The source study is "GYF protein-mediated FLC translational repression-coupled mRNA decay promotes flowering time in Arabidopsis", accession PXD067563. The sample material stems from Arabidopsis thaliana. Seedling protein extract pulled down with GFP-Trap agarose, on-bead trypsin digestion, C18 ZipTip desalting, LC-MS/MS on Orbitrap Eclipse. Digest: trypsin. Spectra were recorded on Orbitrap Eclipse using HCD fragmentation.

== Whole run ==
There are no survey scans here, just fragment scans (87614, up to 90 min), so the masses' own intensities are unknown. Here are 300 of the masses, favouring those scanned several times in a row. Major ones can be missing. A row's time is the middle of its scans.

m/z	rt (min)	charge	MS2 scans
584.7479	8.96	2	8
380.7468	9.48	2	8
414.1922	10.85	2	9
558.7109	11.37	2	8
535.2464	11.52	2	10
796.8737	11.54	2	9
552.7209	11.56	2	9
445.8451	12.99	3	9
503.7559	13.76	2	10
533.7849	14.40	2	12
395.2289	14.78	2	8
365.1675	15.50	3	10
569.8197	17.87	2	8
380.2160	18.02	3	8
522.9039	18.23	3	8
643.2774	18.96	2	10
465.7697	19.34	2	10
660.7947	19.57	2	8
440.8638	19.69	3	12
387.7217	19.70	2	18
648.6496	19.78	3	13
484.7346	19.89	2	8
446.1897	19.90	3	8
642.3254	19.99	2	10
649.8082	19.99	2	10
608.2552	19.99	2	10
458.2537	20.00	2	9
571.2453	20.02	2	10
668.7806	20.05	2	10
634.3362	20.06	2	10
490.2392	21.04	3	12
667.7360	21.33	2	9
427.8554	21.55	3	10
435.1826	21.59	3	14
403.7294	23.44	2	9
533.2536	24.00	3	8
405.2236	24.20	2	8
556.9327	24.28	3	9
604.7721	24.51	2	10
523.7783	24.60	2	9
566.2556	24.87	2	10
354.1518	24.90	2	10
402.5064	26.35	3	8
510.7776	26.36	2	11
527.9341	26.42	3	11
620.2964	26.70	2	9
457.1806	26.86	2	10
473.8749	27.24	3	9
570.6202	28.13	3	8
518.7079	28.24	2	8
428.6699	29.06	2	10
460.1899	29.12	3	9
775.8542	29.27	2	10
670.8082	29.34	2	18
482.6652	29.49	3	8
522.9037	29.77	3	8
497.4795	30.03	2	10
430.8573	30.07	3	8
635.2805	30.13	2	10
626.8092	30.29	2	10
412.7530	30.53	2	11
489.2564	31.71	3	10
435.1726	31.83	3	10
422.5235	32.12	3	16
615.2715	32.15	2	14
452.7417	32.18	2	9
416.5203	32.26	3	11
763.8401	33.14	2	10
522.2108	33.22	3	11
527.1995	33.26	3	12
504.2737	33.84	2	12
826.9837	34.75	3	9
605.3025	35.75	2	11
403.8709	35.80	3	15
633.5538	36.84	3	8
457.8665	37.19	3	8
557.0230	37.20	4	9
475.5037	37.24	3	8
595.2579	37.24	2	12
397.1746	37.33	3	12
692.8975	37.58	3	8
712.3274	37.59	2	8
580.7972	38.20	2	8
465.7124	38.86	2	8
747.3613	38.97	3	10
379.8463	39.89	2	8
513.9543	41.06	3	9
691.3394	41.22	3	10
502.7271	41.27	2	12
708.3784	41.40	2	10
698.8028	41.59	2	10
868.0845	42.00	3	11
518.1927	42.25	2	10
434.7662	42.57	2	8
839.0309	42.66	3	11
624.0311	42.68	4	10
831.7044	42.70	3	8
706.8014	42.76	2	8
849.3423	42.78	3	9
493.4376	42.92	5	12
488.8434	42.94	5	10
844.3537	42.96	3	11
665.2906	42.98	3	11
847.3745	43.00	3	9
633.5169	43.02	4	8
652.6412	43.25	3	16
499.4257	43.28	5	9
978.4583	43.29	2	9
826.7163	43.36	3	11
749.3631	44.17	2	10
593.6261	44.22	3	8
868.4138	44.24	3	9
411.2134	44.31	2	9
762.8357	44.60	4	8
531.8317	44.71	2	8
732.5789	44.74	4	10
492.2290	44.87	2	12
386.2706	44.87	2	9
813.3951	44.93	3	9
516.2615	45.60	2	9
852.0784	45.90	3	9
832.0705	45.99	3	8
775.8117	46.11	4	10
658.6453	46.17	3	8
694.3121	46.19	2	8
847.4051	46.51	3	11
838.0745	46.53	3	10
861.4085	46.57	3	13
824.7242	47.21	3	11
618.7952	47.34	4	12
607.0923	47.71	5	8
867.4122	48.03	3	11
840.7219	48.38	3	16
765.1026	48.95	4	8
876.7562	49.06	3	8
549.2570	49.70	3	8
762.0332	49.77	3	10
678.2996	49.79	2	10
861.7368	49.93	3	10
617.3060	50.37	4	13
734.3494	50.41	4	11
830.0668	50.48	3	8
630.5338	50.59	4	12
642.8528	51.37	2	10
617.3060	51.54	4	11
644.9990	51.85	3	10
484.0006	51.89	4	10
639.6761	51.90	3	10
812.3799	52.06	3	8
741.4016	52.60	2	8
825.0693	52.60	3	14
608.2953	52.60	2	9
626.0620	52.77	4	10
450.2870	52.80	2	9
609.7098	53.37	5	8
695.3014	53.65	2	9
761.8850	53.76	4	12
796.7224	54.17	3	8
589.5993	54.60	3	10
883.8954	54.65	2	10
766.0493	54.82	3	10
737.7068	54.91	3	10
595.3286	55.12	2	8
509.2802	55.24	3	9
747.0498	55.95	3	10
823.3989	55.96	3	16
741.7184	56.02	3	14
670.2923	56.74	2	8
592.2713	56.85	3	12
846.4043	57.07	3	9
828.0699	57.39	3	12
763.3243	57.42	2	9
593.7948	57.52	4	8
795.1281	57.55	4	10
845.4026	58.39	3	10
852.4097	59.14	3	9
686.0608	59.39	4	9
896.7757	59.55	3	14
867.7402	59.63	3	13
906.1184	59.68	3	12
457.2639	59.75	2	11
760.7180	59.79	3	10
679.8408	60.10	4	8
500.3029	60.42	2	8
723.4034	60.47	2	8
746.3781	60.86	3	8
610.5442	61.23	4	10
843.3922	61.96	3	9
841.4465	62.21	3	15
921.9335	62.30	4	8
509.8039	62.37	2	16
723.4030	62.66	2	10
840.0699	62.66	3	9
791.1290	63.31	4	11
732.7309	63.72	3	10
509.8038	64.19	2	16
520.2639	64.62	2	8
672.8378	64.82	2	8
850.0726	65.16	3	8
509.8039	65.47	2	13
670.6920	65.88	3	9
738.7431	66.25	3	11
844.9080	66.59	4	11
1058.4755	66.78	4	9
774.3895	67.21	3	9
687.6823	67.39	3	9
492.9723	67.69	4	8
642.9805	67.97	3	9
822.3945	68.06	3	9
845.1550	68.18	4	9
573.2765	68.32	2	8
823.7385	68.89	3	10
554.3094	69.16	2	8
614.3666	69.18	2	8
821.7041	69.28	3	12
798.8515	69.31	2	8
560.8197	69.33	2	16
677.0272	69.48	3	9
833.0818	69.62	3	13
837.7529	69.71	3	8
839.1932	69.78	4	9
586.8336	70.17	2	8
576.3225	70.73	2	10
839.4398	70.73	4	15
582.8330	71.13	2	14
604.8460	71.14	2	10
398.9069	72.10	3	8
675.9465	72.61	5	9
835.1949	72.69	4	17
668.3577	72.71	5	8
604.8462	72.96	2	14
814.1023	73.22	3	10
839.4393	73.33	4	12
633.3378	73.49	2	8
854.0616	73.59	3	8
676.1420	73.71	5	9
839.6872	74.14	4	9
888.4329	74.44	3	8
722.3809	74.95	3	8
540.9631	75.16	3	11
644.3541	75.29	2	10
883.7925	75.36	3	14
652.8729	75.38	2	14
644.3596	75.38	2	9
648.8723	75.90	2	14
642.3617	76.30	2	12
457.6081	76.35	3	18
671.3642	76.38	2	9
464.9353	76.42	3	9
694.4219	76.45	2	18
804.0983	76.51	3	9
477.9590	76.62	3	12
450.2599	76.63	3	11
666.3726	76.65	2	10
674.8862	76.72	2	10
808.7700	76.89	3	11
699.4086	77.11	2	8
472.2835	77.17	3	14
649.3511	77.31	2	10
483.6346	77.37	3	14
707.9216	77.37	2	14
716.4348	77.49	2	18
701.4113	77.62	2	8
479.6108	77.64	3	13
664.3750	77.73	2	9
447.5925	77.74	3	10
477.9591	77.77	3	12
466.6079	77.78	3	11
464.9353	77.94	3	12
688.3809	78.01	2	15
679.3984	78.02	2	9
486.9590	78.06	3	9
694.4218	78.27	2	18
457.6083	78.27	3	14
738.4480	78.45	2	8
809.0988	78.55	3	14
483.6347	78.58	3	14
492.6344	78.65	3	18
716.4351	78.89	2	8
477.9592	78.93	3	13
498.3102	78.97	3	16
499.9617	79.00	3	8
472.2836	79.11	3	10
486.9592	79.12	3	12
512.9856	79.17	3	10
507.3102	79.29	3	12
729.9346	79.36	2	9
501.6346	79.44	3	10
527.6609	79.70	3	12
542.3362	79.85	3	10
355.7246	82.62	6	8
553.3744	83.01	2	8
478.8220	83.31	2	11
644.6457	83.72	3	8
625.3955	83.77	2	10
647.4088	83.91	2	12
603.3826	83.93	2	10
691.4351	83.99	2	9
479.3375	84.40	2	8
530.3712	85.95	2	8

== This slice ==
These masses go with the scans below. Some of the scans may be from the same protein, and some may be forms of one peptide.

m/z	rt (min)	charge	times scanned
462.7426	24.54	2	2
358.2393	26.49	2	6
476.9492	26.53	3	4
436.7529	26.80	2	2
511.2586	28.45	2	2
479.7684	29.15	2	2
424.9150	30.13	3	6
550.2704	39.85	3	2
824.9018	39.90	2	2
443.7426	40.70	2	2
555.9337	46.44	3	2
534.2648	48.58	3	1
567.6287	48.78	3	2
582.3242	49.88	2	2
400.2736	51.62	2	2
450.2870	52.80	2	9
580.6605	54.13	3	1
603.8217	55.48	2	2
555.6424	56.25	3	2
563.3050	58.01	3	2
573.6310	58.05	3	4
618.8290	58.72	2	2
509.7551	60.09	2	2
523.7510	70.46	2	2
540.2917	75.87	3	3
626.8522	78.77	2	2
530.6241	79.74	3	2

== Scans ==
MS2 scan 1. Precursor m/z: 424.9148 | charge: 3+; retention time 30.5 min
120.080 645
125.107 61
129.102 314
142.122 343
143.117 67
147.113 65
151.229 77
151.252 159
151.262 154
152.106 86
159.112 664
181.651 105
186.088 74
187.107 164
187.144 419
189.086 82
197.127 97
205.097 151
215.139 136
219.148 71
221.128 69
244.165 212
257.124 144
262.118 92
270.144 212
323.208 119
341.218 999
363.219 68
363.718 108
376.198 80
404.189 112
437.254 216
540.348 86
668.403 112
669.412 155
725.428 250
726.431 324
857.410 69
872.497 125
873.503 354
Candidates: {"LTSVFGGAAKPPK": "very high"}
From: Phosphoribulokinase, chloroplastic (At1g32060, P25697)
Peak labels:
120.080 645 imm. F
125.107 61 unassigned
129.102 314 y1-H2O
142.122 343 unassigned
143.117 67 unassigned
147.113 65 y1
151.229 77 unassigned
151.252 159 unassigned
151.262 154 unassigned
152.106 86 unassigned
159.112 664 SV-CO internal
181.651 105 unassigned
186.088 74 GGA internal
187.107 164 SV internal
187.144 419 a2
189.086 82 TS internal
197.127 97 b2-H2O
205.097 151 FG internal
215.139 136 b2
219.148 71 unassigned
221.128 69 unassigned
244.165 212 y2
257.124 144 GGAA internal
262.118 92 FGG internal
270.144 212 unassigned
323.208 119 y3-H2O
341.218 999 y3
363.219 68 y8 2+
363.718 108 unassigned
376.198 80 unassigned
404.189 112 unassigned
437.254 216 unassigned
540.348 86 y5
668.403 112 y7
669.412 155 unassigned
725.428 250 y8
726.431 324 unassigned
857.410 69 unassigned
872.497 125 y9
873.503 354 unassigned

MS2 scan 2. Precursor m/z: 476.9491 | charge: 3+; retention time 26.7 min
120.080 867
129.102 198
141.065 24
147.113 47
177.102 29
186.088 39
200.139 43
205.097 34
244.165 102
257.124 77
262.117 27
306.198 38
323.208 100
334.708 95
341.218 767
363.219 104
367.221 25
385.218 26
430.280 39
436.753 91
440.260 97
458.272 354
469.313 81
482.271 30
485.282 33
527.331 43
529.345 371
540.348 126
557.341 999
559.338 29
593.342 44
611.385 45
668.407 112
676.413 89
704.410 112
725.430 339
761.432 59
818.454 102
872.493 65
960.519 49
Relative to scan 1, this peptide measures about 156.10 Da heavier. The peaks in common include that scan's y1, y2, y3, y5, y7, y8, y8 2+ and y9.
Candidates: {"RLTSVFGGAAKPPK": "very high"}
From: Phosphoribulokinase, chloroplastic (At1g32060, P25697)
Peak labels:
120.080 867 imm. F
129.102 198 y1-H2O
141.065 24 unassigned
147.113 47 y1
177.102 29 FG-CO internal
186.088 39 GGA internal
200.139 43 AK internal
205.097 34 FG internal
244.165 102 y2
257.124 77 GGAA internal
262.117 27 FGG internal
306.198 38 y6 2+
323.208 100 y3-H2O
334.708 95 y7 2+
341.218 767 y3
363.219 104 y8 2+
367.221 25 unassigned
385.218 26 unassigned
430.280 39 a4
436.753 91 y9 2+
440.260 97 b4-H2O
458.272 354 b4
469.313 81 y4
482.271 30 unassigned
485.282 33 unassigned
527.331 43 unassigned
529.345 371 a5
540.348 126 y5
557.341 999 b5
559.338 29 unassigned
593.342 44 b12 2+
611.385 45 y6
668.407 112 y7
676.413 89 a6
704.410 112 b6
725.430 339 y8
761.432 59 b7
818.454 102 b8
872.493 65 y9
960.519 49 b10

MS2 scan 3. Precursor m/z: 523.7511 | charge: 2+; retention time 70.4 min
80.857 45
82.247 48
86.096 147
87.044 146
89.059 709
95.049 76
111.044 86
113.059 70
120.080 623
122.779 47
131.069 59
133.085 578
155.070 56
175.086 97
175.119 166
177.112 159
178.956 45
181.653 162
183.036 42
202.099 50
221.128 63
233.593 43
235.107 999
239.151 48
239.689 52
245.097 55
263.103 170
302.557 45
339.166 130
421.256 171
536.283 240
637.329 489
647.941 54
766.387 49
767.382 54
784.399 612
Candidates: {"DFFTDFVR": "high"}
From: 3-oxoacyl-[acyl-carrier-protein] synthase-like protein (At5g04520, Q9LZ73)
Peak labels:
80.857 45 unassigned
82.247 48 unassigned
86.096 147 unassigned
87.044 146 unassigned
89.059 709 unassigned
95.049 76 unassigned
111.044 86 unassigned
113.059 70 unassigned
120.080 623 imm. F
122.779 47 unassigned
131.069 59 unassigned
133.085 578 unassigned
155.070 56 unassigned
175.086 97 unassigned
175.119 166 y1
177.112 159 unassigned
178.956 45 unassigned
181.653 162 unassigned
183.036 42 unassigned
202.099 50 unassigned
221.128 63 unassigned
233.593 43 unassigned
235.107 999 a2
239.151 48 unassigned
239.689 52 unassigned
245.097 55 unassigned
263.103 170 b2
302.557 45 unassigned
339.166 130 unassigned
421.256 171 y3
536.283 240 y4
637.329 489 y5
647.941 54 unassigned
766.387 49 y6-H2O
767.382 54 unassigned
784.399 612 y6

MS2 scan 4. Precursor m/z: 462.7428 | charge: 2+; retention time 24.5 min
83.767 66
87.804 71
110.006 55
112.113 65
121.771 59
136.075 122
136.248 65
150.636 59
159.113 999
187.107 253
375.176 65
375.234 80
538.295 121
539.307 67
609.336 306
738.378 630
Candidates: {"SVEAYVTR": "very high"}
From: Probable L-cysteine desulfhydrase, chloroplastic (CpNIFS3, Q3E6S9)
Peak labels:
83.767 66 unassigned
87.804 71 unassigned
110.006 55 unassigned
112.113 65 unassigned
121.771 59 unassigned
136.075 122 imm. Y
136.248 65 unassigned
150.636 59 unassigned
159.113 999 a2
187.107 253 b2
375.176 65 unassigned
375.234 80 y3
538.295 121 y4
539.307 67 unassigned
609.336 306 y5
738.378 630 y6

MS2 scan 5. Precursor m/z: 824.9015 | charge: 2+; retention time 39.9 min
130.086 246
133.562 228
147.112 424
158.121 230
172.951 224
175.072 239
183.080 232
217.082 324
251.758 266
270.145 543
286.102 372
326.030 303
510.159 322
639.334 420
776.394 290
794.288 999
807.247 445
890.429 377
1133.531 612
Candidates: {"LSSEVGWNHYDTIK": "high"}
From: Large ribosomal subunit protein uL13y (RPL13AB, Q9LRX8) (or a close relative)
Peak labels:
130.086 246 y1-NH3
133.562 228 unassigned
147.112 424 y1
158.121 230 unassigned
172.951 224 unassigned
175.072 239 SS internal
183.080 232 unassigned
217.082 324 SE internal
251.758 266 unassigned
270.145 543 b3-H2O
286.102 372 unassigned
326.030 303 unassigned
510.159 322 unassigned
639.334 420 y5
776.394 290 y6
794.288 999 unassigned
807.247 445 unassigned
890.429 377 y7
1133.531 612 y9

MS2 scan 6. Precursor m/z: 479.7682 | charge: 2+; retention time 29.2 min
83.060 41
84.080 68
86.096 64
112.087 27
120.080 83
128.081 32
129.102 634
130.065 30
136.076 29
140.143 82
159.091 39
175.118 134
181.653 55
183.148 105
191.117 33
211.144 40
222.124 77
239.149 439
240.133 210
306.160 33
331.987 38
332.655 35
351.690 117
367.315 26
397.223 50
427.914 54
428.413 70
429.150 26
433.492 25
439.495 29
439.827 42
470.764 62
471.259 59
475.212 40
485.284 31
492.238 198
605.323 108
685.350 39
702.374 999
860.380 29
Candidates: {"QKPIWMR": "very high"}
From: Heat shock protein 90-2 (HSP90-2, P55737) (or a close relative)
Peak labels:
83.060 41 unassigned
84.080 68 imm. K-NH3
86.096 64 imm. L/I
112.087 27 imm. R-NH3
120.080 83 unassigned
128.081 32 unassigned
129.102 634 unassigned
130.065 30 unassigned
136.076 29 unassigned
140.143 82 unassigned
159.091 39 imm. W
175.118 134 y1
181.653 55 unassigned
183.148 105 PI-CO internal
191.117 33 unassigned
211.144 40 PI internal
222.124 77 unassigned
239.149 439 b2-H2O
240.133 210 b2-NH3
306.160 33 y2
331.987 38 unassigned
332.655 35 unassigned
351.690 117 y5 2+
367.315 26 unassigned
397.223 50 PIW internal
427.914 54 unassigned
428.413 70 unassigned
429.150 26 unassigned
433.492 25 unassigned
439.495 29 unassigned
439.827 42 unassigned
470.764 62 precursor-H2O 2+
471.259 59 precursor-NH3 2+
475.212 40 y3-NH3
485.284 31 unassigned
492.238 198 y3
605.323 108 y4
685.350 39 y5-NH3
702.374 999 y5
860.380 29 unassigned

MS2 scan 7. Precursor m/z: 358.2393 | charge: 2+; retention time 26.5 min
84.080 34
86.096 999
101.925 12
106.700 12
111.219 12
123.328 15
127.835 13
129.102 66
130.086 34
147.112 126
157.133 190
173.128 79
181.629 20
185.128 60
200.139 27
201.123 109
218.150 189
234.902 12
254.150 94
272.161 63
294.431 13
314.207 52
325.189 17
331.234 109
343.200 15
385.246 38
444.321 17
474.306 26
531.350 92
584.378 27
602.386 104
Candidates: {"LASIIAK": "very high"}
From: Large ribosomal subunit protein uL13y (RPL13AB, Q9LRX8)
Peak labels:
84.080 34 imm. K-NH3
86.096 999 imm. L/I
101.925 12 unassigned
106.700 12 unassigned
111.219 12 unassigned
123.328 15 unassigned
127.835 13 unassigned
129.102 66 y1-H2O
130.086 34 y1-NH3
147.112 126 y1
157.133 190 a2
173.128 79 unassigned
181.629 20 unassigned
185.128 60 b2
200.139 27 y2-H2O
201.123 109 y2-NH3
218.150 189 y2
234.902 12 unassigned
254.150 94 b3-H2O
272.161 63 b3
294.431 13 unassigned
314.207 52 y3-NH3
325.189 17 unassigned
331.234 109 y3
343.200 15 unassigned
385.246 38 b4
444.321 17 y4
474.306 26 unassigned
531.350 92 y5
584.378 27 y6-H2O
602.386 104 y6

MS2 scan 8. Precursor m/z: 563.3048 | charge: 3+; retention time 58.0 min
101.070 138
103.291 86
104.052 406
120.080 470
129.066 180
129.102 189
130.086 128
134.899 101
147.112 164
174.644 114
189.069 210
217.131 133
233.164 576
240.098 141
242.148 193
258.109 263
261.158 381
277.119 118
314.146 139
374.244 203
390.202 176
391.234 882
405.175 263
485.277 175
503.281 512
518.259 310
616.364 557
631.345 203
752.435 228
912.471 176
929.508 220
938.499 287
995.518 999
Candidates: {"LFEQIQANQLENLK": "very high"}
From: Threonine--tRNA ligase, mitochondrial 1 (THRRS, O04630)
Peak labels:
101.070 138 imm. Q
103.291 86 unassigned
104.052 406 unassigned
120.080 470 imm. F
129.066 180 unassigned
129.102 189 y1-H2O
130.086 128 y1-NH3
134.899 101 unassigned
147.112 164 y1
174.644 114 unassigned
189.069 210 unassigned
217.131 133 unassigned
233.164 576 a2
240.098 141 EQ-H2O internal
242.148 193 QI internal
258.109 263 EQ internal
261.158 381 b2
277.119 118 FE internal
314.146 139 QAN internal
374.244 203 unassigned
390.202 176 b3
391.234 882 unassigned
405.175 263 FEQ internal
485.277 175 unassigned
503.281 512 y4
518.259 310 b4
616.364 557 y5
631.345 203 b5
752.435 228 unassigned
912.471 176 y8-NH3
929.508 220 y8
938.499 287 unassigned
995.518 999 unassigned

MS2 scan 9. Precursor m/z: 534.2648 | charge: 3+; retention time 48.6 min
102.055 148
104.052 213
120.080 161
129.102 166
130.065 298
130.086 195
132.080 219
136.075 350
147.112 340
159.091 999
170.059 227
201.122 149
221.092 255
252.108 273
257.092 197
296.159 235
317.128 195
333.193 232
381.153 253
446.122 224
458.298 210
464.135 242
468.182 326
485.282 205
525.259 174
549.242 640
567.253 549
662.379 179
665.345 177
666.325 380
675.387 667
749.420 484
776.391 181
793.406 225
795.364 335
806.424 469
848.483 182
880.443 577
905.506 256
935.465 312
Candidates: {"NHESVVEMGQMLVK": "very high"}
From: Probable L-cysteine desulfhydrase, chloroplastic (CpNIFS3, Q3E6S9)
Peak labels:
102.055 148 imm. E
104.052 213 imm. M
120.080 161 unassigned
129.102 166 y1-H2O
130.065 298 unassigned
130.086 195 y1-NH3
132.080 219 unassigned
136.075 350 unassigned
147.112 340 y1
159.091 999 unassigned
170.059 227 unassigned
201.122 149 unassigned
221.092 255 unassigned
252.108 273 b2
257.092 197 unassigned
296.159 235 unassigned
317.128 195 MGQ internal
333.193 232 unassigned
381.153 253 b3
446.122 224 unassigned
458.298 210 unassigned
464.135 242 unassigned
468.182 326 b4
485.282 205 unassigned
525.259 174 unassigned
549.242 640 b5-H2O
567.253 549 b5
662.379 179 unassigned
665.345 177 unassigned
666.325 380 b6
675.387 667 y6
749.420 484 unassigned
776.391 181 unassigned
793.406 225 unassigned
795.364 335 b7
806.424 469 y7
848.483 182 unassigned
880.443 577 unassigned
905.506 256 unassigned
935.465 312 y8
Probable second peptide in the scan: YGVSGFPTLK/2 at m/z 534.79, with b2 = 221.092, y4 = 458.298, y7 = 749.420, y8 = 848.483, y9 = 905.506

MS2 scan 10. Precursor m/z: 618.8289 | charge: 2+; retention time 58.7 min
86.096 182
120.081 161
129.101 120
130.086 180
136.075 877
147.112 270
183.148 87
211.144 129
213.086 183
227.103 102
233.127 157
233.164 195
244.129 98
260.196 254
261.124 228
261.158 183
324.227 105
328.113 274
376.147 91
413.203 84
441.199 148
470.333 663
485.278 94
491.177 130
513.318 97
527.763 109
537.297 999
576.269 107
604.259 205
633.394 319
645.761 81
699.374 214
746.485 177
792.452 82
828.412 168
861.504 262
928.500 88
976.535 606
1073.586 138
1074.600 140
Candidates: {"YPDDIYPLLK": "very high"}
From: Squalene synthase 1 (SQS1, P53799)
Peak labels:
86.096 182 imm. L/I
120.081 161 unassigned
129.101 120 y1-H2O
130.086 180 y1-NH3
136.075 877 imm. Y
147.112 270 y1
183.148 87 PL-CO internal
211.144 129 PL internal
213.086 183 PD internal
227.103 102 unassigned
233.127 157 a2
233.164 195 unassigned
244.129 98 unassigned
260.196 254 y2
261.124 228 b2
261.158 183 unassigned
324.227 105 PLL internal
328.113 274 PDD internal
376.147 91 b3
413.203 84 unassigned
441.199 148 PDDI internal
470.333 663 y4
485.278 94 unassigned
491.177 130 b4
513.318 97 unassigned
527.763 109 unassigned
537.297 999 y9 2+
576.269 107 a5
604.259 205 b5
633.394 319 y5
645.761 81 unassigned
699.374 214 unassigned
746.485 177 y6
792.452 82 unassigned
828.412 168 unassigned
861.504 262 y7
928.500 88 unassigned
976.535 606 y8
1073.586 138 y9
1074.600 140 unassigned

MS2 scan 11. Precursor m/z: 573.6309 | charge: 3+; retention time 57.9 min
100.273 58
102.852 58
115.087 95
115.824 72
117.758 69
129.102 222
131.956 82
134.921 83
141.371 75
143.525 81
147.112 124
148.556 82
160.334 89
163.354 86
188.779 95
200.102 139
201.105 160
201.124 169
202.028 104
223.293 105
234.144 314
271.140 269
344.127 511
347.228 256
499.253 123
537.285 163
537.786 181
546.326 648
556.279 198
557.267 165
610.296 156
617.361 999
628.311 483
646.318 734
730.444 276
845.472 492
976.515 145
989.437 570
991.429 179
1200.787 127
Candidates: {"KWETTPMDIAAQISK": "very high"}
From: Threonine--tRNA ligase, mitochondrial 1 (THRRS, O04630)
Peak labels:
100.273 58 unassigned
102.852 58 unassigned
115.087 95 unassigned
115.824 72 unassigned
117.758 69 unassigned
129.102 222 y1-H2O
131.956 82 unassigned
134.921 83 unassigned
141.371 75 unassigned
143.525 81 unassigned
147.112 124 y1
148.556 82 unassigned
160.334 89 unassigned
163.354 86 unassigned
188.779 95 unassigned
200.102 139 AQ internal
201.105 160 unassigned
201.124 169 IS internal
202.028 104 unassigned
223.293 105 unassigned
234.144 314 y2
271.140 269 AAQ internal
344.127 511 PMD internal
347.228 256 y3
499.253 123 unassigned
537.285 163 y10 2+
537.786 181 y10 2+ isotope
546.326 648 y5
556.279 198 unassigned
557.267 165 unassigned
610.296 156 unassigned
617.361 999 y6
628.311 483 b5-H2O
646.318 734 b5
730.444 276 y7
845.472 492 y8
976.515 145 y9
989.437 570 b8
991.429 179 unassigned
1200.787 127 unassigned

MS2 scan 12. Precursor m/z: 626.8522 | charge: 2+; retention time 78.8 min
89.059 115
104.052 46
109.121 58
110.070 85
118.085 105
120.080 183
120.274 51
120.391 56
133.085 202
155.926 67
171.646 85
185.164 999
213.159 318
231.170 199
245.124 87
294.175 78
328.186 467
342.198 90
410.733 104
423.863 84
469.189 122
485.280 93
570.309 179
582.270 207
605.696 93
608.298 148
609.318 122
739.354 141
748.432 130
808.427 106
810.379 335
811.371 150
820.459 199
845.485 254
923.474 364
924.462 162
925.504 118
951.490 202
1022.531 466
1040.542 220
Candidates: {"VLDLIEHMALV": "very high"}
From: Glyceraldehyde-3-phosphate dehydrogenase GAPCP1, chloroplastic (GAPCP1, Q9SAJ6) (or a close relative)
Peak labels:
89.059 115 unassigned
104.052 46 imm. M
109.121 58 unassigned
110.070 85 imm. H
118.085 105 y1
120.080 183 unassigned
120.274 51 unassigned
120.391 56 unassigned
133.085 202 unassigned
155.926 67 unassigned
171.646 85 unassigned
185.164 999 a2
213.159 318 b2
231.170 199 y2
245.124 87 unassigned
294.175 78 unassigned
328.186 467 b3
342.198 90 unassigned
410.733 104 b7 2+
423.863 84 unassigned
469.189 122 unassigned
485.280 93 unassigned
570.309 179 y5
582.270 207 unassigned
605.696 93 unassigned
608.298 148 unassigned
609.318 122 unassigned
739.354 141 unassigned
748.432 130 unassigned
808.427 106 unassigned
810.379 335 unassigned
811.371 150 unassigned
820.459 199 b7
845.485 254 unassigned
923.474 364 unassigned
924.462 162 unassigned
925.504 118 y8
951.490 202 b8
1022.531 466 b9
1040.542 220 y9

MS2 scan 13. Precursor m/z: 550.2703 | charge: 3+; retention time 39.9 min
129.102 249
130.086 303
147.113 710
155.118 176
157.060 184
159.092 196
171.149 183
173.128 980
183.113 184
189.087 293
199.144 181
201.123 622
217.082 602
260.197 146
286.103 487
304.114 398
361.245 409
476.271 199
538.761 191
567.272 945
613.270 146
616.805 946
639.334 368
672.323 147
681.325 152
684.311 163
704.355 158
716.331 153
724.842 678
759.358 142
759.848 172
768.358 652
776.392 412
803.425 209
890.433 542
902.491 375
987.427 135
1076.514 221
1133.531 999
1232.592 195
Same neutral mass as scan 5, in a different charge state and at about the same time. The peaks in common include scan 5's y1, y5, y6, y7 and y9.
Candidates: {"LSSEVGWNHYDTIK": "very high"}
From: Large ribosomal subunit protein uL13y (RPL13AB, Q9LRX8) (or a close relative)
Peak labels:
129.102 249 y1-H2O
130.086 303 y1-NH3
147.113 710 y1
155.118 176 unassigned
157.060 184 unassigned
159.092 196 imm. W
171.149 183 unassigned
173.128 980 a2
183.113 184 b2-H2O
189.087 293 SE-CO internal
199.144 181 unassigned
201.123 622 b2
217.082 602 SE internal
260.197 146 y2
286.103 487 SSE-H2O internal
304.114 398 SSE internal
361.245 409 y3
476.271 199 y4
538.761 191 y8 2+
567.272 945 y9 2+
613.270 146 unassigned
616.805 946 y10 2+
639.334 368 y5
672.323 147 y11-H2O 2+
681.325 152 y11 2+
684.311 163 unassigned
704.355 158 unassigned
716.331 153 y12-NH3 2+
724.842 678 y12 2+
759.358 142 unassigned
759.848 172 y13-NH3 2+
768.358 652 y13 2+
776.392 412 y6
803.425 209 unassigned
890.433 542 y7
902.491 375 unassigned
987.427 135 unassigned
1076.514 221 y8
1133.531 999 y9
1232.592 195 unassigned

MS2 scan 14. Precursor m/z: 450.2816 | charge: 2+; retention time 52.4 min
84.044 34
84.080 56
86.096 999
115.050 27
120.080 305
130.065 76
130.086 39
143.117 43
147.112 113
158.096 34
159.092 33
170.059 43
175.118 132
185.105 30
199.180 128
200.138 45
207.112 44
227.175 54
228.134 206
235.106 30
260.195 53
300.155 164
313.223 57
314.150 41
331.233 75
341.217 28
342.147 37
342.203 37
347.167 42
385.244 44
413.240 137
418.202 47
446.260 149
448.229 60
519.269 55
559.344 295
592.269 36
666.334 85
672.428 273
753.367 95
Candidates: {"GGLLIDAIK": "very high"}
From: Probable glutathione peroxidase 2 (GPX2, O04922)
Peak labels:
84.044 34 unassigned
84.080 56 imm. K-NH3
86.096 999 imm. L/I
115.050 27 b2
120.080 305 unassigned
130.065 76 unassigned
130.086 39 y1-NH3
143.117 43 unassigned
147.112 113 y1
158.096 34 unassigned
159.092 33 unassigned
170.059 43 unassigned
175.118 132 unassigned
185.105 30 unassigned
199.180 128 LL-CO internal
200.138 45 a3
207.112 44 unassigned
227.175 54 LL internal
228.134 206 b3
235.106 30 unassigned
260.195 53 y2
300.155 164 IDA internal
313.223 57 y3-H2O
314.150 41 unassigned
331.233 75 y3
341.217 28 b4
342.147 37 unassigned
342.203 37 LID internal
347.167 42 unassigned
385.244 44 unassigned
413.240 137 LIDA internal
418.202 47 unassigned
446.260 149 y4
448.229 60 unassigned
519.269 55 unassigned
559.344 295 y5
592.269 36 unassigned
666.334 85 unassigned
672.428 273 y6
753.367 95 unassigned
Probable second peptide in the scan: FSFAWSR/2 at m/z 450.72, with y1 = 175.118, b2 = 235.106, y3 = 448.229, y4 = 519.269, y5 = 666.334, y6 = 753.367

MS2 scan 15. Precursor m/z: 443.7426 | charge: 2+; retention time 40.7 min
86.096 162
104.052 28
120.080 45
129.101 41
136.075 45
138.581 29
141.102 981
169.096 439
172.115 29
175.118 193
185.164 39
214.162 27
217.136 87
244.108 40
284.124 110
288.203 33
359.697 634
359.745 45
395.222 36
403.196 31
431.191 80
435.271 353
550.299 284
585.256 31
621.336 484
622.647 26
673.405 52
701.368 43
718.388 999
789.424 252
Candidates: {"PAPADFLR": "very high"}
From: hypothetical protein (AT9943_LOCUS17567, A0A7G2F3G0)
Peak labels:
86.096 162 imm. L/I
104.052 28 unassigned
120.080 45 imm. F
129.101 41 unassigned
136.075 45 unassigned
138.581 29 unassigned
141.102 981 a2
169.096 439 b2
172.115 29 unassigned
175.118 193 y1
185.164 39 unassigned
214.162 27 unassigned
217.136 87 unassigned
244.108 40 unassigned
284.124 110 PAD internal
288.203 33 y2
359.697 634 y6 2+
359.745 45 unassigned
395.222 36 unassigned
403.196 31 unassigned
431.191 80 PADF internal
435.271 353 y3
550.299 284 y4
585.256 31 unassigned
621.336 484 y5
622.647 26 unassigned
673.405 52 unassigned
701.368 43 y6-NH3
718.388 999 y6
789.424 252 y7

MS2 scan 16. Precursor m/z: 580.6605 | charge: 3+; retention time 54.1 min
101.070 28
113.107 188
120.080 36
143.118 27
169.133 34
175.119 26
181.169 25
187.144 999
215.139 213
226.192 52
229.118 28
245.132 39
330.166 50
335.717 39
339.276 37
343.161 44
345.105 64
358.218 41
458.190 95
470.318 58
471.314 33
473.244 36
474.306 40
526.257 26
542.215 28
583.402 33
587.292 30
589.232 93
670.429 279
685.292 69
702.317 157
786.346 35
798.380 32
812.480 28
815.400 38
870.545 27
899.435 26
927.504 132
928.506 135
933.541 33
Candidates: {"LAGQDANVTTVPVSVLR": "high"}
From: hypothetical protein (AT9943_LOCUS17567, A0A7G2F3G0)
Peak labels:
101.070 28 imm. Q
113.107 188 unassigned
120.080 36 unassigned
143.118 27 unassigned
169.133 34 unassigned
175.119 26 y1
181.169 25 unassigned
187.144 999 unassigned
215.139 213 unassigned
226.192 52 unassigned
229.118 28 unassigned
245.132 39 unassigned
330.166 50 unassigned
335.717 39 y6 2+
339.276 37 unassigned
343.161 44 unassigned
345.105 64 unassigned
358.218 41 unassigned
458.190 95 unassigned
470.318 58 unassigned
471.314 33 unassigned
473.244 36 unassigned
474.306 40 y4
526.257 26 unassigned
542.215 28 unassigned
583.402 33 unassigned
587.292 30 unassigned
589.232 93 unassigned
670.429 279 y6
685.292 69 unassigned
702.317 157 unassigned
786.346 35 unassigned
798.380 32 unassigned
812.480 28 unassigned
815.400 38 unassigned
870.545 27 y8
899.435 26 unassigned
927.504 132 unassigned
928.506 135 unassigned
933.541 33 unassigned

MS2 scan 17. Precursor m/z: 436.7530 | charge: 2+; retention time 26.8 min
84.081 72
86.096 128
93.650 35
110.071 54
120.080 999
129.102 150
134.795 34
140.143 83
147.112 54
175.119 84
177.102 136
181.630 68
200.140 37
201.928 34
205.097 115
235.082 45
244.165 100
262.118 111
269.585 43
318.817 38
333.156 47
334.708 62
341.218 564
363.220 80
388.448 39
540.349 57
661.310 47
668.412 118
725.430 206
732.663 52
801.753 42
Against scan 1, this peptide measures about 400.23 Da lighter. The peaks in common include scan 1's y1, y2, y3, y5, y7, y8 and y8 2+.
Candidates: {"FGGAAKPPK": "very high"}
From: Phosphoribulokinase, chloroplastic (At1g32060, P25697)
Peak labels:
84.081 72 imm. K-NH3
86.096 128 unassigned
93.650 35 unassigned
110.071 54 unassigned
120.080 999 imm. F
129.102 150 y1-H2O
134.795 34 unassigned
140.143 83 unassigned
147.112 54 y1
175.119 84 unassigned
177.102 136 a2
181.630 68 unassigned
200.140 37 AK internal
201.928 34 unassigned
205.097 115 b2
235.082 45 unassigned
244.165 100 y2
262.118 111 b3
269.585 43 unassigned
318.817 38 unassigned
333.156 47 b4
334.708 62 y7 2+
341.218 564 y3
363.220 80 y8 2+
388.448 39 unassigned
540.349 57 y5
661.310 47 unassigned
668.412 118 y7
725.430 206 y8
732.663 52 unassigned
801.753 42 unassigned

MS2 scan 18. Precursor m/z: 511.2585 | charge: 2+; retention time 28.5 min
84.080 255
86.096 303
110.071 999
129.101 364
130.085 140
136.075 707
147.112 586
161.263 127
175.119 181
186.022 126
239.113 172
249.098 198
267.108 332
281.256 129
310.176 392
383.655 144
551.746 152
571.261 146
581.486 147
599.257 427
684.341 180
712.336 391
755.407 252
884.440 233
Candidates: {"HEGFGALYK": "very high"}
From: Mitochondrial adenine nucleotide transporter ADNT1 (ADNT1, O04619)
Peak labels:
84.080 255 imm. K-NH3
86.096 303 imm. L/I
110.071 999 imm. H
129.101 364 y1-H2O
130.085 140 y1-NH3
136.075 707 imm. Y
147.112 586 y1
161.263 127 unassigned
175.119 181 unassigned
186.022 126 unassigned
239.113 172 a2
249.098 198 b2-H2O
267.108 332 b2
281.256 129 unassigned
310.176 392 y2
383.655 144 unassigned
551.746 152 unassigned
571.261 146 a6
581.486 147 unassigned
599.257 427 b6
684.341 180 a7
712.336 391 b7
755.407 252 y7
884.440 233 y8

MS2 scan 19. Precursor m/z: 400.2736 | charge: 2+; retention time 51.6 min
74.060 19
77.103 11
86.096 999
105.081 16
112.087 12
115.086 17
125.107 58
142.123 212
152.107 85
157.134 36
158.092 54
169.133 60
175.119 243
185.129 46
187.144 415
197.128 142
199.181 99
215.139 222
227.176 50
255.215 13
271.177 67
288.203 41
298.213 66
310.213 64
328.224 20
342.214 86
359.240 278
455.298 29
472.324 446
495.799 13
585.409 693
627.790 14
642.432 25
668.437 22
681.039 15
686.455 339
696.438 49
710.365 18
Candidates: {"LTLIALR": "very high"}
From: hypothetical protein (AT9943_LOCUS17567, A0A7G2F3G0)
Peak labels:
74.060 19 imm. T
77.103 11 unassigned
86.096 999 imm. L/I
105.081 16 unassigned
112.087 12 imm. R-NH3
115.086 17 unassigned
125.107 58 unassigned
142.123 212 unassigned
152.107 85 unassigned
157.134 36 IA-CO internal
158.092 54 y1-NH3
169.133 60 unassigned
175.119 243 y1
185.129 46 IA internal
187.144 415 a2
197.128 142 b2-H2O
199.181 99 LI-CO internal
215.139 222 b2
227.176 50 LI internal
255.215 13 unassigned
271.177 67 y2-NH3
288.203 41 y2
298.213 66 LIA internal
310.213 64 b3-H2O
328.224 20 b3
342.214 86 y3-NH3
359.240 278 y3
455.298 29 y4-NH3
472.324 446 y4
495.799 13 unassigned
585.409 693 y5
627.790 14 unassigned
642.432 25 unassigned
668.437 22 unassigned
681.039 15 unassigned
686.455 339 y6
696.438 49 unassigned
710.365 18 unassigned

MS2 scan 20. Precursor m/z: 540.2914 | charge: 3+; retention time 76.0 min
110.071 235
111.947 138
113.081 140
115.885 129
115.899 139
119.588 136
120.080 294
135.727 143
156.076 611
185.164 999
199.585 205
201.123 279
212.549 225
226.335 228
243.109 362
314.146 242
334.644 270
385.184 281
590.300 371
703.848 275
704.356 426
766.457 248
Candidates: {"VLDLIEHMALVAASH": "high"}
From: Glyceraldehyde-3-phosphate dehydrogenase GAPCP1, chloroplastic (GAPCP1, Q9SAJ6)
Peak labels:
110.071 235 imm. H
111.947 138 unassigned
113.081 140 unassigned
115.885 129 unassigned
115.899 139 unassigned
119.588 136 unassigned
120.080 294 unassigned
135.727 143 unassigned
156.076 611 y1
185.164 999 a2
199.585 205 unassigned
201.123 279 unassigned
212.549 225 unassigned
226.335 228 unassigned
243.109 362 y2
314.146 242 y3
334.644 270 unassigned
385.184 281 y4
590.300 371 unassigned
703.848 275 unassigned
704.356 426 unassigned
766.457 248 unassigned

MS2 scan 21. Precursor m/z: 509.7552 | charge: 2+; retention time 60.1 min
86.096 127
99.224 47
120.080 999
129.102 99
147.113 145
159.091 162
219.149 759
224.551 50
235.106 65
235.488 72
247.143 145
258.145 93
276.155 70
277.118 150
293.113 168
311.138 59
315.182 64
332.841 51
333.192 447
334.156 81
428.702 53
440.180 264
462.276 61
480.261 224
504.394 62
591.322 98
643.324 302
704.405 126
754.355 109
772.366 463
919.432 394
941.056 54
Candidates: {"VFEYFWK": "very high"}
From: Cryptochrome DASH, chloroplastic/mitochondrial (CRYD, Q84KJ5)
Peak labels:
86.096 127 unassigned
99.224 47 unassigned
120.080 999 imm. F
129.102 99 y1-H2O
147.113 145 y1
159.091 162 imm. W
219.149 759 a2
224.551 50 unassigned
235.106 65 unassigned
235.488 72 unassigned
247.143 145 b2
258.145 93 unassigned
276.155 70 unassigned
277.118 150 FE internal
293.113 168 EY internal
311.138 59 YF internal
315.182 64 y2-H2O
332.841 51 unassigned
333.192 447 y2
334.156 81 FW internal
428.702 53 unassigned
440.180 264 FEY internal
462.276 61 unassigned
480.261 224 y3
504.394 62 unassigned
591.322 98 unassigned
643.324 302 y4
704.405 126 unassigned
754.355 109 y5-H2O
772.366 463 y5
919.432 394 y6
941.056 54 unassigned

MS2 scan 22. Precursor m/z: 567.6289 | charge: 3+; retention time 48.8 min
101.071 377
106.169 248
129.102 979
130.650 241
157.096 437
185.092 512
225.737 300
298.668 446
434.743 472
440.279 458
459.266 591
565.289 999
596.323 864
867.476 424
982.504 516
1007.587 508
Candidates: {"GVQSTVFDTGIHGLGGR": "high"}
From: AT3g04650/F7O18_13 (At3g04650, Q9SR09)
Peak labels:
101.071 377 imm. Q
106.169 248 unassigned
129.102 979 a2
130.650 241 unassigned
157.096 437 b2
185.092 512 unassigned
225.737 300 unassigned
298.668 446 y6 2+
434.743 472 unassigned
440.279 458 unassigned
459.266 591 y5
565.289 999 y11 2+
596.323 864 y6
867.476 424 y9
982.504 516 y10
1007.587 508 unassigned

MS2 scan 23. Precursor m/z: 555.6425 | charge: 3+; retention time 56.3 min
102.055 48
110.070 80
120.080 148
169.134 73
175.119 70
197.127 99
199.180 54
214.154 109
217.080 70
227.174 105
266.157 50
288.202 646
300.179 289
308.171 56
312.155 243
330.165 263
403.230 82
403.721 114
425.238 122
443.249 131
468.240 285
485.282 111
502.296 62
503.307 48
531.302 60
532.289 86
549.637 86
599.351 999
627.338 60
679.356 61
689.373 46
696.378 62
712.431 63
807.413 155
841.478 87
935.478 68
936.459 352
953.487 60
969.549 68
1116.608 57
Candidates: {"QLVAHFQEIPVDLR": "very high"}
From: Eukaryotic translation initiation factor 3 subunit F (TIF3F1, O04202)
Peak labels:
102.055 48 imm. E
110.070 80 imm. H
120.080 148 imm. F
169.134 73 PV-CO internal
175.119 70 y1
197.127 99 PV internal
199.180 54 unassigned
214.154 109 a2
217.080 70 unassigned
227.174 105 unassigned
266.157 50 b5-H2O 2+
288.202 646 y2
300.179 289 y5 2+
308.171 56 VAH internal
312.155 243 PVD internal
330.165 263 unassigned
403.230 82 y3
403.721 114 b7-H2O 2+
425.238 122 IPVD internal
443.249 131 unassigned
468.240 285 b8-H2O 2+
485.282 111 unassigned
502.296 62 y4
503.307 48 unassigned
531.302 60 b5-H2O
532.289 86 b5-NH3
549.637 86 precursor-H2O 3+
599.351 999 y5
627.338 60 y10 2+
679.356 61 b6-NH3
689.373 46 b12 2+
696.378 62 b6
712.431 63 y6
807.413 155 b7-NH3
841.478 87 y7
935.478 68 b8-H2O
936.459 352 b8-NH3
953.487 60 b8
969.549 68 y8
1116.608 57 y9

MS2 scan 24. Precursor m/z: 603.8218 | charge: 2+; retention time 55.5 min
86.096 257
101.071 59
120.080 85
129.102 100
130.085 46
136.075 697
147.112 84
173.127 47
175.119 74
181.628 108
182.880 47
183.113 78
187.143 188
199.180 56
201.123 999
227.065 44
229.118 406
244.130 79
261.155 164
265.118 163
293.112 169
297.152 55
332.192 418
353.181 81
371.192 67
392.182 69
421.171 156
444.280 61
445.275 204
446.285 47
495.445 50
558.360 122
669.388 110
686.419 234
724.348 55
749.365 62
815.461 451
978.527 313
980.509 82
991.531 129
Candidates: {"DLYEQLIANK": "very high"}
From: Phosphoribulokinase, chloroplastic (At1g32060, P25697)
Peak labels:
86.096 257 imm. L/I
101.071 59 imm. Q
120.080 85 unassigned
129.102 100 y1-H2O
130.085 46 y1-NH3
136.075 697 imm. Y
147.112 84 y1
173.127 47 unassigned
175.119 74 unassigned
181.628 108 unassigned
182.880 47 unassigned
183.113 78 unassigned
187.143 188 unassigned
199.180 56 unassigned
201.123 999 a2
227.065 44 unassigned
229.118 406 b2
244.130 79 y2-NH3
261.155 164 y2
265.118 163 YE-CO internal
293.112 169 YE internal
297.152 55 unassigned
332.192 418 y3
353.181 81 EQL-H2O internal
371.192 67 EQL internal
392.182 69 b3
421.171 156 YEQ internal
444.280 61 unassigned
445.275 204 y4
446.285 47 unassigned
495.445 50 unassigned
558.360 122 y5
669.388 110 y6-NH3
686.419 234 y6
724.348 55 unassigned
749.365 62 unassigned
815.461 451 y7
978.527 313 y8
980.509 82 unassigned
991.531 129 unassigned

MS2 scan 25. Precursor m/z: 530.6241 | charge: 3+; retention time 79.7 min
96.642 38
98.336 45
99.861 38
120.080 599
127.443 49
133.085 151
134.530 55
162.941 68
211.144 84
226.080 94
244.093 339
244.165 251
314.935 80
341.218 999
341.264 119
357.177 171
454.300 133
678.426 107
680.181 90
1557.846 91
Candidates: {"DQIYDIFQLLPPK": "high"}
From: Eukaryotic initiation factor 4A-1 (EIF4A1, P41376) (or a close relative)
Peak labels:
96.642 38 unassigned
98.336 45 unassigned
99.861 38 unassigned
120.080 599 imm. F
127.443 49 unassigned
133.085 151 unassigned
134.530 55 unassigned
162.941 68 unassigned
211.144 84 LP internal
226.080 94 b2-H2O
244.093 339 b2
244.165 251 y2
314.935 80 unassigned
341.218 999 y3
341.264 119 unassigned
357.177 171 b3
454.300 133 y4
678.426 107 unassigned
680.181 90 unassigned
1557.846 91 unassigned

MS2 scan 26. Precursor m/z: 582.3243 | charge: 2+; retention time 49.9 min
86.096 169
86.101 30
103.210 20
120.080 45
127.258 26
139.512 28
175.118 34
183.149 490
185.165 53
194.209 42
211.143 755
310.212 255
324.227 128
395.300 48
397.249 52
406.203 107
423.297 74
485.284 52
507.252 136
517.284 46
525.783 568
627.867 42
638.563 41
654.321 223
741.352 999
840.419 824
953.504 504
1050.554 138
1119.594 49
Candidates: {"IPLVSFTGSSR": "very high"}
From: Aldehyde dehydrogenase family 7 member B4 (ALDH7B4, Q9SYG7)
Peak labels:
86.096 169 imm. L/I
86.101 30 unassigned
103.210 20 unassigned
120.080 45 imm. F
127.258 26 unassigned
139.512 28 unassigned
175.118 34 y1
183.149 490 a2
185.165 53 unassigned
194.209 42 unassigned
211.143 755 b2
310.212 255 PLV internal
324.227 128 b3
395.300 48 a4
397.249 52 unassigned
406.203 107 y4
423.297 74 b4
485.284 52 unassigned
507.252 136 y5
517.284 46 unassigned
525.783 568 y10 2+
627.867 42 unassigned
638.563 41 unassigned
654.321 223 y6
741.352 999 y7
840.419 824 y8
953.504 504 y9
1050.554 138 y10
1119.594 49 unassigned

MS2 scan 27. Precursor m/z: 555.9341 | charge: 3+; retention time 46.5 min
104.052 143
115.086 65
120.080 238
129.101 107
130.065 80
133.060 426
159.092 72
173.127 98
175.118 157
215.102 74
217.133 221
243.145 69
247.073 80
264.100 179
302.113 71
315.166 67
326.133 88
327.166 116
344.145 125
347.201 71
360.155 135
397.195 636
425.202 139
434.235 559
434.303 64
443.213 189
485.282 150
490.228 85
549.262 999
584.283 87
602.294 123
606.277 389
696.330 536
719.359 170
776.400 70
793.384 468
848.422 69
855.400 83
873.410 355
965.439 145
Candidates: {"AKDWTVGDPFDSTAR": "very high"}
From: Aldehyde dehydrogenase family 2 member C4 (ALDH2C4, Q56YU0)
Peak labels:
104.052 143 unassigned
115.086 65 unassigned
120.080 238 imm. F
129.101 107 unassigned
130.065 80 unassigned
133.060 426 unassigned
159.092 72 imm. W
173.127 98 unassigned
175.118 157 y1
215.102 74 unassigned
217.133 221 unassigned
243.145 69 unassigned
247.073 80 unassigned
264.100 179 unassigned
302.113 71 DW internal
315.166 67 b3
326.133 88 unassigned
327.166 116 unassigned
344.145 125 unassigned
347.201 71 y3
360.155 135 DPF internal
397.195 636 y7 2+
425.202 139 unassigned
434.235 559 y4
434.303 64 unassigned
443.213 189 unassigned
485.282 150 unassigned
490.228 85 unassigned
549.262 999 y5
584.283 87 b5-H2O
602.294 123 b5
606.277 389 unassigned
696.330 536 y6
719.359 170 unassigned
776.400 70 unassigned
793.384 468 y7
848.422 69 unassigned
855.400 83 b8-H2O
873.410 355 b8
965.439 145 y9

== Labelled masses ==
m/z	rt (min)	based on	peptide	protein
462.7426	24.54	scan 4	SVEAYVTR	CpNIFS3
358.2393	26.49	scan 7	LASIIAK	RPL13AB
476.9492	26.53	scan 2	RLTSVFGGAAKPPK	At1g32060
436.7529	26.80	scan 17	FGGAAKPPK	At1g32060
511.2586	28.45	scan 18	HEGFGALYK	ADNT1
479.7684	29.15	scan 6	QKPIWMR	HSP90-2 (or a close relative)
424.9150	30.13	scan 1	LTSVFGGAAKPPK	At1g32060
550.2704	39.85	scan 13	LSSEVGWNHYDTIK	RPL13AB (or a close relative)
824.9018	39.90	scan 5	LSSEVGWNHYDTIK	RPL13AB (or a close relative)
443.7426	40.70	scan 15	PAPADFLR	hypothetical protein (A0A7G2F3G0)
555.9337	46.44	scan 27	AKDWTVGDPFDSTAR	ALDH2C4
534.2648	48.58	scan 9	NHESVVEMGQMLVK	CpNIFS3
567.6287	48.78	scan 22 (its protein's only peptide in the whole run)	GVQSTVFDTGIHGLGGR	AT3g04650/F7O18_13 (Q9SR09) (rests on one peptide)
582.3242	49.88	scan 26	IPLVSFTGSSR	ALDH7B4
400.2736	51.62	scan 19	LTLIALR	hypothetical protein (A0A7G2F3G0)
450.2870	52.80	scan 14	GGLLIDAIK	GPX2
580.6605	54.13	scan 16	LAGQDANVTTVPVSVLR	hypothetical protein (A0A7G2F3G0)
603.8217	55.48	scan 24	DLYEQLIANK	At1g32060
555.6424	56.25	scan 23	QLVAHFQEIPVDLR	TIF3F1
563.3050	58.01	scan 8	LFEQIQANQLENLK	THRRS
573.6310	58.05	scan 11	KWETTPMDIAAQISK	THRRS
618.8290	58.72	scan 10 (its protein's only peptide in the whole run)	YPDDIYPLLK	SQS1 (rests on one peptide)
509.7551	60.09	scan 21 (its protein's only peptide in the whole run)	VFEYFWK	CRYD (rests on one peptide)
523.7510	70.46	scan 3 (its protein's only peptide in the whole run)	DFFTDFVR	3-oxoacyl-[acyl-carrier-protein] synthase-like protein (Q9LZ73) (rests on one peptide)
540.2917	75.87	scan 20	VLDLIEHMALVAASH	GAPCP1
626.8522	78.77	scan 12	VLDLIEHMALV	GAPCP1 (or a close relative)
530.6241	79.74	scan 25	DQIYDIFQLLPPK	EIF4A1 (or a close relative)

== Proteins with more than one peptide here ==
- Scans 1, 2, 17 and 24: 4 peptides of Phosphoribulokinase, chloroplastic (At1g32060, P25697). These scans cover residues 69-82 and 377-386 of its 395 residues.
- Scans 4 and 9: 2 peptides of Probable L-cysteine desulfhydrase, chloroplastic (CpNIFS3, Q3E6S9). These scans cover residues 177-184 and 360-373 of its 475 residues.
- Scans 5, 7 and 13: 2 peptides of Large ribosomal subunit protein uL13y (RPL13AB, Q9LRX8). These scans cover residues 24-30 and 146-159 of its 206 residues. 1 of the peptides could also come from a close relative.
- Scans 8 and 11: 2 peptides of Threonine--tRNA ligase, mitochondrial 1 (THRRS, O04630). These scans cover residues 55-68 and 89-103 of its 709 residues.
- Scans 12 and 20: 2 peptides of Glyceraldehyde-3-phosphate dehydrogenase GAPCP1, chloroplastic (GAPCP1, Q9SAJ6). These scans cover residues 408-422 of its 422 residues. 1 of the peptides could also come from a close relative.
- Scans 15, 16 and 19: 3 peptides of hypothetical protein (AT9943_LOCUS17567, A0A7G2F3G0). These scans cover residues 471-478, 620-626 and 655-671 of its 752 residues.